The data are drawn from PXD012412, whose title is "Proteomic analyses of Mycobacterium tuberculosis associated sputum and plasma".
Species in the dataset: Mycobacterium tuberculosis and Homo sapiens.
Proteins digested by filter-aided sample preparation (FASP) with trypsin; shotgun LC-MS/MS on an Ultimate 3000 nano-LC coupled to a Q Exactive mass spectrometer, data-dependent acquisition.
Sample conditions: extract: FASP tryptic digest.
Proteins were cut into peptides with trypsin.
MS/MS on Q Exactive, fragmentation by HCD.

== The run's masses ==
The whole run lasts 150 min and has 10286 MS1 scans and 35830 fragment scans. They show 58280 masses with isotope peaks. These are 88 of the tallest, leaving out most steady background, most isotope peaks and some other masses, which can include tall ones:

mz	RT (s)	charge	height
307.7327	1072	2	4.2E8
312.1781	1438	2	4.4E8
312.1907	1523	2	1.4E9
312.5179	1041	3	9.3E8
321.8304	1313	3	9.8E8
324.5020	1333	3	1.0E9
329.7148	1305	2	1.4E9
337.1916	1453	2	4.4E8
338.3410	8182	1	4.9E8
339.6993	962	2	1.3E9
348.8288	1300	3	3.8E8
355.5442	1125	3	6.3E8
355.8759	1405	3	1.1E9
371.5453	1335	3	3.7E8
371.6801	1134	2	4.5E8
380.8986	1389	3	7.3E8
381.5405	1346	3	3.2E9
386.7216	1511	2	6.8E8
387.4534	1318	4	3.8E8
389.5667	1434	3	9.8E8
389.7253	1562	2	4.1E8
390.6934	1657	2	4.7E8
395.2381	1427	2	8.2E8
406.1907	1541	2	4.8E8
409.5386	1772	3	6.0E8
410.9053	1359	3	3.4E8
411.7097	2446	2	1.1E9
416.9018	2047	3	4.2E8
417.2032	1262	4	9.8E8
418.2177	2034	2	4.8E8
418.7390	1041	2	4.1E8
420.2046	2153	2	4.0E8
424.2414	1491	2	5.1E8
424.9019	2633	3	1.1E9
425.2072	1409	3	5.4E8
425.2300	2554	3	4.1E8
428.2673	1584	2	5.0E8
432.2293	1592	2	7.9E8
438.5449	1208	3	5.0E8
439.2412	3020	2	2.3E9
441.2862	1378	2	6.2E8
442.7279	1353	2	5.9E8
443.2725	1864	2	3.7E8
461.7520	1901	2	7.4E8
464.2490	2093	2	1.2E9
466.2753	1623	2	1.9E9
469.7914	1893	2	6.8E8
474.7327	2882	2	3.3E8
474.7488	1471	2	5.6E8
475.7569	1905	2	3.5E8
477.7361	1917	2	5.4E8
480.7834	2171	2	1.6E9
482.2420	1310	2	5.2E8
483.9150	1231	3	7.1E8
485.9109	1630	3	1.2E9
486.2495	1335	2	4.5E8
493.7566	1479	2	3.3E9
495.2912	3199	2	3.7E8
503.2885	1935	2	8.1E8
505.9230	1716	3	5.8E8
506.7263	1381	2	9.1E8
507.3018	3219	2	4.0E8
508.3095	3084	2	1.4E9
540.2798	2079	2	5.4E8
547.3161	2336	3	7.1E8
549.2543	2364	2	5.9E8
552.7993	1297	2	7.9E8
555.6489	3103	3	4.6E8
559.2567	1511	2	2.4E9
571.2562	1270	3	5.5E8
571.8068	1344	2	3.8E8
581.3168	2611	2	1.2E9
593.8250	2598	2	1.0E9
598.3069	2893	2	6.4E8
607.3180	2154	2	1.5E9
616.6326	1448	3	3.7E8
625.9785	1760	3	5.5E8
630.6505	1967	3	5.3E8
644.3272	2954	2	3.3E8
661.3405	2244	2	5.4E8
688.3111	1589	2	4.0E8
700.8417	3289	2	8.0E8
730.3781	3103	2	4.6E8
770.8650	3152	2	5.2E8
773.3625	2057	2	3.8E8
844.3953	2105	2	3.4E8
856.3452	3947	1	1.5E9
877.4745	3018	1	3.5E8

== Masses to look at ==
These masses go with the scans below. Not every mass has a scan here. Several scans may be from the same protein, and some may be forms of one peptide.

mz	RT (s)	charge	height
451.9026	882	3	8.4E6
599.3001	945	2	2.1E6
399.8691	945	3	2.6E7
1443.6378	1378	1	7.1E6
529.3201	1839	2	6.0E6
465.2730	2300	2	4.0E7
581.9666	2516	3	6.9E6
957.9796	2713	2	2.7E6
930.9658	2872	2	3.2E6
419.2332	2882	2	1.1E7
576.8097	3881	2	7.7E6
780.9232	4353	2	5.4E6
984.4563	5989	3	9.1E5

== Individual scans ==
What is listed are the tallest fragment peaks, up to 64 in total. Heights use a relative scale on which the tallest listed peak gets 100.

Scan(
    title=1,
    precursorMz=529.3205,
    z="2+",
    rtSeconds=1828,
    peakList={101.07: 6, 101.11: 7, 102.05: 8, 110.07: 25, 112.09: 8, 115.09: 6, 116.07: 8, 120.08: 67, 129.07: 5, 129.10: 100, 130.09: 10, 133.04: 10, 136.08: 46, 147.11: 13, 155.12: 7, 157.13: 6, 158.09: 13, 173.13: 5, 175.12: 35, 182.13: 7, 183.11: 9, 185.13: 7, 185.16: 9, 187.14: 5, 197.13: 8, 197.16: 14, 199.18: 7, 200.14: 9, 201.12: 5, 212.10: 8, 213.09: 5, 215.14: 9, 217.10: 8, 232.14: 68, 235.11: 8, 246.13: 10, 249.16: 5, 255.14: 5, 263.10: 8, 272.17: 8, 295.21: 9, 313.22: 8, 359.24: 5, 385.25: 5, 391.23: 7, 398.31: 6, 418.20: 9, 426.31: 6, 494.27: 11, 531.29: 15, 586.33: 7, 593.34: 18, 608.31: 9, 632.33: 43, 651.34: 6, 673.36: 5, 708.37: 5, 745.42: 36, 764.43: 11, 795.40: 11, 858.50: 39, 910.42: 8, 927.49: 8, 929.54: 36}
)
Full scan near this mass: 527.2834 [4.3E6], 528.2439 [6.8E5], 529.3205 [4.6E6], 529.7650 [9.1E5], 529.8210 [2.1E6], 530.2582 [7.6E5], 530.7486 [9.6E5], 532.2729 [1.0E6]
Identified fragments:
mz,ion
175.12,y1 +R
232.14,y2 +G
418.20,y4 +AD
531.29,y5 +L
632.33,y6 +T
745.42,y7 +L
858.50,y8 +L
929.54,y9 +A
200.14,b2 +KA
313.22,b3 +L
426.31,b4 +L
158.09,y1-17
182.13,b2-18
183.11,b2-17
295.21,b3-18
101.11,a1
398.31,a4
112.09,Imm-R-17
Call: KALLTLADGR
How sure: 99%
From: Annexin A3 (ANXA3, P12429)
Likely co-fragmented peptide: KYLYEIAR, charge 2, m/z 528.30; its peaks: y3 359.24, y5 651.34, y6 764.43, y7 927.49

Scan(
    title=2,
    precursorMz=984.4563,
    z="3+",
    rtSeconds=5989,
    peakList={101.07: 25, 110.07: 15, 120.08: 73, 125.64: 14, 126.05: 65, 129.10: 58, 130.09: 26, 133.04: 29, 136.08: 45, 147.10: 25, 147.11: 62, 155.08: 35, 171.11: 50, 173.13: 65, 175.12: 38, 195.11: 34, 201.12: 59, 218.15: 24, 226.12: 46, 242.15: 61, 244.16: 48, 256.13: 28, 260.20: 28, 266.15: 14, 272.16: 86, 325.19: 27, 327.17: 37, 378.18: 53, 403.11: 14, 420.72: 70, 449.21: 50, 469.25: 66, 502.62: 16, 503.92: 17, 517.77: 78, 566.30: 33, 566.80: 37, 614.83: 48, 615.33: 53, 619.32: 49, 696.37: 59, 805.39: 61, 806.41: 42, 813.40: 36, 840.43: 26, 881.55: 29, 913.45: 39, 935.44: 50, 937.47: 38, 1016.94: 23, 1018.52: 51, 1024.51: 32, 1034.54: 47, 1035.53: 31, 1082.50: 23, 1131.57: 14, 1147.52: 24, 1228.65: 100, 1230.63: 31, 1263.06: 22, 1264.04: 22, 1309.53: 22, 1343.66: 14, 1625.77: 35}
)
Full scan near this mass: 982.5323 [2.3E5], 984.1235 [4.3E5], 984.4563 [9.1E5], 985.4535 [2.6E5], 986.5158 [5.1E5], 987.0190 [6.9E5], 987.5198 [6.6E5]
Identified fragments:
mz,ion
175.12,y1 +R
226.12,b2 +PQ
325.19,b3 +V
1034.54,y8-18
1016.94,y18-17^2
101.07,Imm-Q
110.07,Imm-H
120.08,Imm-F
133.04,Imm-C(cam)
136.08,Imm-Y
Call: PQVYSTLLNSGC(+57.02)QGGEHAAC(+57.02)FTELRR
How sure: 45%

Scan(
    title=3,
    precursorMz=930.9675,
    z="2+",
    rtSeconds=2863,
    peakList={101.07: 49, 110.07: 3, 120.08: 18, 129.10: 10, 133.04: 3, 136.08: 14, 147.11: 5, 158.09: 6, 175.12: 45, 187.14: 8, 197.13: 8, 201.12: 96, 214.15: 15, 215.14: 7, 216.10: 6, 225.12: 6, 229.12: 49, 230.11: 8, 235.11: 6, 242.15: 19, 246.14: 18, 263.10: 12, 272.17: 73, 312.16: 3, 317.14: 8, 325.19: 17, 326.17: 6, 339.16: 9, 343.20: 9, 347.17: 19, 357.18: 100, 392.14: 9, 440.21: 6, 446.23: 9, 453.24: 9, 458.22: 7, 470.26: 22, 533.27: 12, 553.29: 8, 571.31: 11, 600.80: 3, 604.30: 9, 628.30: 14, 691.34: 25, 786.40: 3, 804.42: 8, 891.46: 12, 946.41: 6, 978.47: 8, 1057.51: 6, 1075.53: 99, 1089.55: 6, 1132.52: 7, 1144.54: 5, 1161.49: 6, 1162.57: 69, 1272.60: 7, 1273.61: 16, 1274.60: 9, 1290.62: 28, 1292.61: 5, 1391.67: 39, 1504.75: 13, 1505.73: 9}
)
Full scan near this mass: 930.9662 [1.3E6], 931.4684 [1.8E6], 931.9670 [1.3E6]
Identified fragments:
mz,ion
175.12,y1 +R
347.17,y3 +GD
446.23,y4 +V
533.27,y5 +S
604.30,y6 +A
691.34,y7 +S
804.42,y8 +L
891.46,y9 +S
978.47,y10 +S
1075.53,y11 +P
1162.57,y12 +S
1290.62,y13 +Q
1391.67,y14 +T
1504.75,y15 +L
229.12,b2 +DI
357.18,b3 +Q
470.26,b4 +L
571.31,b5 +T
786.40,b7 +QS
1057.51,b10 +PSS
158.09,y1-17
1144.54,y12-18
1272.60,y13-18
1273.61,y13-17
339.16,b3-18
453.24,b4-17
553.29,b5-18
201.12,a2
187.14,internal-LT-28
197.13,internal-LT-18
214.15,internal-IQ-28
215.14,internal-LT
216.10,internal-QS
230.11,internal-TQ
242.15,internal-IQ
317.14,internal-TQS
325.19,internal-QLT-18
343.20,internal-QLT
101.07,Imm-Q
Call: DIQLTQSPSSLSASVGDR
How sure: 99%
From: Probable non-functional immunoglobulinn kappa variable 1-37 (IGKV1-37, A0A075B6S9)

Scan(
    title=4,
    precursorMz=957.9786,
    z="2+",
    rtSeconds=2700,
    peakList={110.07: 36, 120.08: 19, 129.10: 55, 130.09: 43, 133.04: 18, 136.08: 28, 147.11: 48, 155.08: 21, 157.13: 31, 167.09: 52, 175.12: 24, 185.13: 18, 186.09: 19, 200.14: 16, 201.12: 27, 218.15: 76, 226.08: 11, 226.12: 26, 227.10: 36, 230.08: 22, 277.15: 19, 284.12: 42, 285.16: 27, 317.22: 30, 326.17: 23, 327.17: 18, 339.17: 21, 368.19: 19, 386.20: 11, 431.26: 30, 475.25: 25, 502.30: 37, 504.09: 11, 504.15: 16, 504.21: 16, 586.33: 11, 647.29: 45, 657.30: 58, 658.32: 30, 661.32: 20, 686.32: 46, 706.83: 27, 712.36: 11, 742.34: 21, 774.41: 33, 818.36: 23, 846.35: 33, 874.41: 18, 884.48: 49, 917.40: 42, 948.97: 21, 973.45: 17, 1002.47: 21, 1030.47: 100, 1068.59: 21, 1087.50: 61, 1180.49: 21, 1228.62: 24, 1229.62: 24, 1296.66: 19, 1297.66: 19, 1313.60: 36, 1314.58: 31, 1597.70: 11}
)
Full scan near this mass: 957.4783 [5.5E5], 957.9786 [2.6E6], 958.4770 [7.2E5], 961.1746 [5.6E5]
Identified fragments:
mz,ion
147.11,y1 +K
846.35,b7
1002.47,b8 +R
129.10,y1-18
130.09,y1-17
948.97,precursor-17^2
Call: M(+15.99)DPGSRWRNLPSGPSLK picked at isotope +1
How sure: 25%

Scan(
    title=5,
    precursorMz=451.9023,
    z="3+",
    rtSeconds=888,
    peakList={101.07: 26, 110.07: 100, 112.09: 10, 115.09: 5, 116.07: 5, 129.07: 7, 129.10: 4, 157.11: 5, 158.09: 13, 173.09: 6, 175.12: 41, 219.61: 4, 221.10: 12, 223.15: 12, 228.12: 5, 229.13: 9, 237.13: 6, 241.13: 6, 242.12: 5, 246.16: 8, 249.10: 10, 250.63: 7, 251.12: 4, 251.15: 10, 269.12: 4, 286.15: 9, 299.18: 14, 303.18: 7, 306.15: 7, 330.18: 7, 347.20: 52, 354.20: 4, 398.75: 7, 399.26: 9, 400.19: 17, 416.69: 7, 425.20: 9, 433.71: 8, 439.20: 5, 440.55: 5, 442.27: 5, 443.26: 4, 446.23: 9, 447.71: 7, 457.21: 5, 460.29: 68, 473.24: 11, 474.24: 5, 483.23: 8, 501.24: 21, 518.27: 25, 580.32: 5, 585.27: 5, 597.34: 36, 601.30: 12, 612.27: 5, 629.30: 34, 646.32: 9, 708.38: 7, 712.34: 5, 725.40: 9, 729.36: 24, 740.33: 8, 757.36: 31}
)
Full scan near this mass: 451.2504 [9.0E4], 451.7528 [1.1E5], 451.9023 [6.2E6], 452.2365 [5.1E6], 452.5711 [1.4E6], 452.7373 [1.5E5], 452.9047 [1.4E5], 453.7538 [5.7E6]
Identified fragments:
mz,ion
175.12,y1 +R
246.16,y2 +A
347.20,y3 +T
460.29,y4 +I
597.34,y5 +H
299.18,y5^2
725.40,y6 +Q
286.15,b2 +RE
400.19,b3 +N
501.24,b4 +T
251.12,b4^2
629.30,b5 +Q
757.36,b6 +Q
447.71,b7^2 +H
157.11,y1-18
158.09,y1-17
229.13,y2-17
330.18,y3-17
442.27,y4-18
443.26,y4-17
580.32,y5-17
708.38,y6-17
354.20,y6-18^2
269.12,b2-17
483.23,b4-18
242.12,b4-18^2
612.27,b5-17
306.15,b5-18^2
740.33,b6-17
439.20,b7-17^2
473.24,a4
601.30,a5
729.36,a6
446.23,precursor-17^3
173.09,internal-TA
223.15,internal-HI-28
251.15,internal-HI
101.07,Imm-Q
110.07,Imm-H
112.09,Imm-R-17
Call: RENTQQHITAR
How sure: 99%
From: Cathepsin G (CTSG, P08311)

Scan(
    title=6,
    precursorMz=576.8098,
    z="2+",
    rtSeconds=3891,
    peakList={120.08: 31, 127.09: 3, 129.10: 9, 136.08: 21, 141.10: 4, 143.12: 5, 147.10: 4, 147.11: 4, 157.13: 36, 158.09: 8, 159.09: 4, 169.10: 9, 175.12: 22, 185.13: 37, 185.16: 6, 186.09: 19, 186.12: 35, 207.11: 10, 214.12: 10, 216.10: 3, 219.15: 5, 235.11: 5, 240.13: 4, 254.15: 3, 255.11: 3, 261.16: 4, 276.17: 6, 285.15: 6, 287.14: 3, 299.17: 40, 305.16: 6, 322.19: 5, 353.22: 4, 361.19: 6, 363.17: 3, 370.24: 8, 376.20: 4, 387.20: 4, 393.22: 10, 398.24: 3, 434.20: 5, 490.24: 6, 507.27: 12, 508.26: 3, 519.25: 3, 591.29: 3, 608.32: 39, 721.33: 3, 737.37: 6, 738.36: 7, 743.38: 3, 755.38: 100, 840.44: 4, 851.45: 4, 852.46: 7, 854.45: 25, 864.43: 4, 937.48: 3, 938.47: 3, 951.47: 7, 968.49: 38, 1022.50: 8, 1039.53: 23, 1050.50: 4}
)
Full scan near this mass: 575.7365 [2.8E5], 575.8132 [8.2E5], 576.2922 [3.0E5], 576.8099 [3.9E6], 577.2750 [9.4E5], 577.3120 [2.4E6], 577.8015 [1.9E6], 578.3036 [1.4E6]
Identified fragments:
mz,ion
175.12,y1 +R
322.19,y2 +F
393.22,y3 +A
507.27,y4 +N
608.32,y5 +T
755.38,y6 +F
854.45,y7 +V
968.49,y8 +N
1039.53,y9 +A
185.13,b2 +IA
299.17,b3 +N
398.24,b4 +V
158.09,y1-17
305.16,y2-17
376.20,y3-17
490.24,y4-17
591.29,y5-17
737.37,y6-18
738.36,y6-17
951.47,y8-17
1022.50,y9-17
157.13,a2
370.24,a4
186.09,internal-AN
186.12,internal-NV-28
214.12,internal-NV
216.10,internal-TN
285.15,internal-ANV
287.14,internal-TNA
361.19,internal-NVF
363.17,internal-FTN
434.20,internal-FTNA
120.08,Imm-F
Call: IANVFTNAFR
How sure: 99%
From: Myeloperoxidase (MPO, P05164)

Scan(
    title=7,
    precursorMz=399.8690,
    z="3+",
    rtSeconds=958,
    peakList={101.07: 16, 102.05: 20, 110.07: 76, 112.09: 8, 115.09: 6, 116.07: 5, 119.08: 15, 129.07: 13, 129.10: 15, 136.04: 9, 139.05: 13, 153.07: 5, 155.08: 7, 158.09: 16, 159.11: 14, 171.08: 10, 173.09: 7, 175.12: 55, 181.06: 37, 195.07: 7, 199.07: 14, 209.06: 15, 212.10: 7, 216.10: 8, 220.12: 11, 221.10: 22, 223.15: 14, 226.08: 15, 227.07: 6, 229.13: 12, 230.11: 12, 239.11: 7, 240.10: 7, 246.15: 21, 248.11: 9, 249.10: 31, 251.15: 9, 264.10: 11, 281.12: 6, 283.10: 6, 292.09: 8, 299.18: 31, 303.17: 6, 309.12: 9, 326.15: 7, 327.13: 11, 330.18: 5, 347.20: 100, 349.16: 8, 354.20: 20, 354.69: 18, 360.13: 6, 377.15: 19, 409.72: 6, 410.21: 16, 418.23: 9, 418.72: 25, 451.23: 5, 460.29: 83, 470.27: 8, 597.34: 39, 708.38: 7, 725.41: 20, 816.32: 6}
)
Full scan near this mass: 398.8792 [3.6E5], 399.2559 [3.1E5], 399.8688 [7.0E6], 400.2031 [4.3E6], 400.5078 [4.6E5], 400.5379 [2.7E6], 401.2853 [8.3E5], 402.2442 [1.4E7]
Against scan 5, this peptide measures about 156.10 Da lighter. Recurring here: scan 5's y1, y2, y3, y4, y5, y5^2 and y6.
Identified fragments:
mz,ion
175.12,y1 +R
246.15,y2 +A
347.20,y3 +T
460.29,y4 +I
597.34,y5 +H
299.18,y5^2
725.41,y6 +Q
158.09,y1-17
229.13,y2-17
330.18,y3-17
708.38,y6-17
354.20,y6-18^2
354.69,y6-17^2
418.23,y7-18^2
418.72,y7-17^2
226.08,b2-18
227.07,b2-17
327.13,b3-18
102.05,a1
216.10,a2
155.08,internal-TA-18
173.09,internal-TA
212.10,internal-TQ-18
223.15,internal-HI-28
230.11,internal-TQ
251.15,internal-HI
101.07,Imm-Q
110.07,Imm-H
112.09,Imm-R-17
Call: ENTQQHITAR
How sure: 99%
From: Cathepsin G (CTSG, P08311)

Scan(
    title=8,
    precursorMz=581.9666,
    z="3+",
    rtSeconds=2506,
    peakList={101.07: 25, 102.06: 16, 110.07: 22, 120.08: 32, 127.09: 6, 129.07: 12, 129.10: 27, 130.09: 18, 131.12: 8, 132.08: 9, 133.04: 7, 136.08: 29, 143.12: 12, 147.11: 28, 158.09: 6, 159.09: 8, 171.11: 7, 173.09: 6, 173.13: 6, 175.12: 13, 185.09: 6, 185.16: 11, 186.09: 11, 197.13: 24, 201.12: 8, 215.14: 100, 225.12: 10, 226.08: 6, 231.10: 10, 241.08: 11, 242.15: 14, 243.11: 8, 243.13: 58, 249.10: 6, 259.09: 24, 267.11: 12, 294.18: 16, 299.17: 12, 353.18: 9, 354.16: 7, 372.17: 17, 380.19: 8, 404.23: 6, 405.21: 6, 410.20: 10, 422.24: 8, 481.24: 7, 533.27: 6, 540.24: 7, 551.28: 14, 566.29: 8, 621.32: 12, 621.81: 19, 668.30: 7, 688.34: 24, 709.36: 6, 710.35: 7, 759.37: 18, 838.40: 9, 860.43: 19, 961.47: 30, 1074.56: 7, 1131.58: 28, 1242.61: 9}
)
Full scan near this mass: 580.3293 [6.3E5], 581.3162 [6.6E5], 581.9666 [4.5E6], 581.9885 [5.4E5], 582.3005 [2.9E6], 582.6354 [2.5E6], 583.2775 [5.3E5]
Identified fragments:
mz,ion
147.11,y1 +K
294.18,y2 +F
422.24,y3 +Q
551.28,y4 +E
688.34,y5 +H
759.37,y6 +A
380.19,y6^2
860.43,y7 +T
961.47,y8 +T
481.24,y8^2
1074.56,y9 +L
1131.58,y10 +G
566.29,y10^2
243.13,b2 +IE
372.17,b3 +E
129.10,y1-18
130.09,y1-17
404.23,y3-18
405.21,y3-17
533.27,y4-18
1242.61,y11-17
621.32,y11-18^2
621.81,y11-17^2
225.12,b2-18
354.16,b3-18
215.14,a2
143.12,internal-GL-28
158.09,internal-QG-28
171.11,internal-GL
173.09,internal-TA
186.09,internal-QG
231.10,internal-EE-28
241.08,internal-EE-18
242.15,internal-IQ
249.10,internal-HE-18
259.09,internal-EE
267.11,internal-HE
299.17,internal-IQG
101.07,Imm-Q
102.06,Imm-E
110.07,Imm-H
120.08,Imm-F
Call: IEEIQGLTTAHEQFK
How sure: 99%
From: Alpha-actinin-1 (ACTN1, P12814)

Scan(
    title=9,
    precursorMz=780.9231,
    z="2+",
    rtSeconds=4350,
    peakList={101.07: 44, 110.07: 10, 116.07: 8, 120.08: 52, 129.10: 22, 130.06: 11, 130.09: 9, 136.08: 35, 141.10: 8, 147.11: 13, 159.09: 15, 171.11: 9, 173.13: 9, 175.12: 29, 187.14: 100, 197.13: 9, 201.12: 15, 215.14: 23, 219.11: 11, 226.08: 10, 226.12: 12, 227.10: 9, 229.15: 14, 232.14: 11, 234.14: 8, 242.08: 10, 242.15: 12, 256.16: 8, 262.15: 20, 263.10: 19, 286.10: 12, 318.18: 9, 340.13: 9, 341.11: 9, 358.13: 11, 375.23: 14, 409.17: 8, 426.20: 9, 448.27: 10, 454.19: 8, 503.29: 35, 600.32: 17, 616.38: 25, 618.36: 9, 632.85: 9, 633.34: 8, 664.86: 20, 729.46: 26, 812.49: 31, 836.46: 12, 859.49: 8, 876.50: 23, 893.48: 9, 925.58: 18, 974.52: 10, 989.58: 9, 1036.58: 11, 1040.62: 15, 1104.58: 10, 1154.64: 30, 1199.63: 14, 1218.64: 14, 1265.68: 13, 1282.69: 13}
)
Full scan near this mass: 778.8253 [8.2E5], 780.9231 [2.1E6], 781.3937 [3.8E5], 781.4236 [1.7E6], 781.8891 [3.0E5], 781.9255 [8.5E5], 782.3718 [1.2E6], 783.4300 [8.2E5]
Identified fragments:
mz,ion
175.12,y1 +R
262.15,y2 +S
375.23,y3 +L
503.29,y4 +Q
616.38,y5 +L
729.46,y6 +L
876.50,y7 +M(+15.99)
989.58,y8 +I
1218.64,y10 +ND
215.14,b2 +TI
812.49,y7-64
925.58,y8-64
1154.64,y10-64
664.86,y11-18^2
197.13,b2-18
187.14,a2
358.13,internal-QND
101.07,Imm-Q
Call: TIQNDIM(+15.99)LLQLSR
How sure: 99%
From: Cathepsin G (CTSG, P08311)

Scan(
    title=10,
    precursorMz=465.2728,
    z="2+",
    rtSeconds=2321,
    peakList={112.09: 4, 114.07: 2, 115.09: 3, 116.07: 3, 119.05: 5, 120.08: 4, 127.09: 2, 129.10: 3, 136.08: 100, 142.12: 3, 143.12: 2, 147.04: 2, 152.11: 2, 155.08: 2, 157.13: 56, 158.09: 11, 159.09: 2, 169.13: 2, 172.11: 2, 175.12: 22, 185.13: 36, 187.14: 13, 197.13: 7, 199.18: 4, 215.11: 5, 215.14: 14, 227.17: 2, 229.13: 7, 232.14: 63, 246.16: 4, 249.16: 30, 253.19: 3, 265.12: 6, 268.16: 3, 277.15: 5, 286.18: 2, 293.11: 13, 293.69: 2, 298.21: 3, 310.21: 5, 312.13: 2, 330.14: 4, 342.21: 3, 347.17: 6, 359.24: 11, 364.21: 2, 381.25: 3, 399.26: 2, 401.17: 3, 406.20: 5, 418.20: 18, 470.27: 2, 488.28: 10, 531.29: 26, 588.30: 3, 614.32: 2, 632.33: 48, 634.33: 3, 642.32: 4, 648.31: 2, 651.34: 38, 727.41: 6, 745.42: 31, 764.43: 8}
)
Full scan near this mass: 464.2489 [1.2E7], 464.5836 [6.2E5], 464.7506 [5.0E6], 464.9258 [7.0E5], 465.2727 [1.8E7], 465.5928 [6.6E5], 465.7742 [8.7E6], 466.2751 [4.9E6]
Compared with scan 1, the neutral mass is about 128.10 Da lighter. Shared peaks include that scan's y1, y2, y4, y5, y6 and y7. Shifted by that mass: that scan's b3 to 185.13 (b2 here), b4 to 298.21 (b3 here).
Identified fragments:
mz,ion
175.12,y1 +R
232.14,y2 +G
347.17,y3 +D
418.20,y4 +A
531.29,y5 +L
632.33,y6 +T
745.42,y7 +L
185.13,b2 +AL
298.21,b3 +L
399.26,b4 +T
158.09,y1-17
215.11,y2-17
330.14,y3-17
401.17,y4-17
614.32,y6-18
727.41,y7-18
364.21,y7-18^2
381.25,b4-18
157.13,a2
187.14,internal-LT-28
197.13,internal-LT-18
199.18,internal-LL-28
215.14,internal-LT
227.17,internal-LL
268.16,internal-TLA-18
286.18,internal-TLA
112.09,Imm-R-17
Call: ALLTLADGR
How sure: 99%
From: Annexin A3 (ANXA3, P12429)
Likely co-fragmented peptide: YLYEIAR, charge 2, m/z 464.25; its peaks: y2 246.16, b2 277.15, y3 359.24, y4 488.28, y5 651.34, y6 764.43

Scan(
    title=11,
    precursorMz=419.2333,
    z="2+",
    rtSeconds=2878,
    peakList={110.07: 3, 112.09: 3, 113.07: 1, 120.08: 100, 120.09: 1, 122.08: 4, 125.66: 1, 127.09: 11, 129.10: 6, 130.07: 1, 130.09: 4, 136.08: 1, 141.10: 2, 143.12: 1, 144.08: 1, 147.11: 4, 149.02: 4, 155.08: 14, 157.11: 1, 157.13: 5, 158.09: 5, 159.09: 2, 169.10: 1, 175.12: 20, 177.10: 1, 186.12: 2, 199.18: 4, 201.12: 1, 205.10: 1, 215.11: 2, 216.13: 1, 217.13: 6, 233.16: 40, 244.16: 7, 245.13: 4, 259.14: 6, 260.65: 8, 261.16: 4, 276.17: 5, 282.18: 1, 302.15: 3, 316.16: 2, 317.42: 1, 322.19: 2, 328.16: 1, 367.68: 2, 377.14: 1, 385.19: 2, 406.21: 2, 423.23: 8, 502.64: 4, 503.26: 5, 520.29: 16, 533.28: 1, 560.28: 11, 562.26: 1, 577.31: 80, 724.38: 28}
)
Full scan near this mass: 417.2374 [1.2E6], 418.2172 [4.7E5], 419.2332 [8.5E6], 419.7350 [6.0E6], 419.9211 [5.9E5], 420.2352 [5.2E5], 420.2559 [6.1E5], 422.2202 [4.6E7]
Identified fragments:
mz,ion
175.12,y1 +R
276.17,y2 +T
423.23,y3 +F
520.29,y4 +P
260.65,y4^2
577.31,y5 +G
724.38,y6 +F
261.16,b2 +LF
157.11,y1-18
158.09,y1-17
259.14,y2-17
406.21,y3-17
503.26,y4-17
560.28,y5-17
233.16,a2
127.09,internal-GP-28
155.08,internal-GP
177.10,internal-FG-28
205.10,internal-FG
217.13,internal-PF-28
245.13,internal-PF
302.15,internal-FGP
112.09,Imm-R-17
120.08,Imm-F
Call: LFGPFTR
How sure: 99%
From: Cytochrome b-245 light chain (CYBA, P13498)

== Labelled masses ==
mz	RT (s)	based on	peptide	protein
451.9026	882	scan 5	RENTQQHITAR	CTSG
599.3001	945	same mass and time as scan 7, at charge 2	ENTQQHITAR	CTSG
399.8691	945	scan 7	ENTQQHITAR	CTSG
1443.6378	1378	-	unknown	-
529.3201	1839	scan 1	KALLTLADGR	ANXA3
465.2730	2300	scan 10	ALLTLADGR	ANXA3
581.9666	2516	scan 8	IEEIQGLTTAHEQFK	ACTN1
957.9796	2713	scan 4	M(+15.99)DPGSRWRNLPSGPSLK picked at isotope +1 (only a guess)	-
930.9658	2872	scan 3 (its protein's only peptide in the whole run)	DIQLTQSPSSLSASVGDR	IGKV1-37 (rests on one peptide)
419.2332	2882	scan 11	LFGPFTR	CYBA
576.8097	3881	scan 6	IANVFTNAFR	MPO
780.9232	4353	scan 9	TIQNDIM(+15.99)LLQLSR	CTSG
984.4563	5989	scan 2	PQVYSTLLNSGC(+57.02)QGGEHAAC(+57.02)FTELRR (only a guess)	-

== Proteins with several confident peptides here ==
- Scans 1 and 10: 2 peptides of Annexin A3 (ANXA3, P12429). These scans cover residues 154-163 of its 323 residues.
- Scans 5, 7 and 9: 3 peptides of Cathepsin G (CTSG, P08311). These scans cover residues 82-92 and 104-116 of its 255 residues.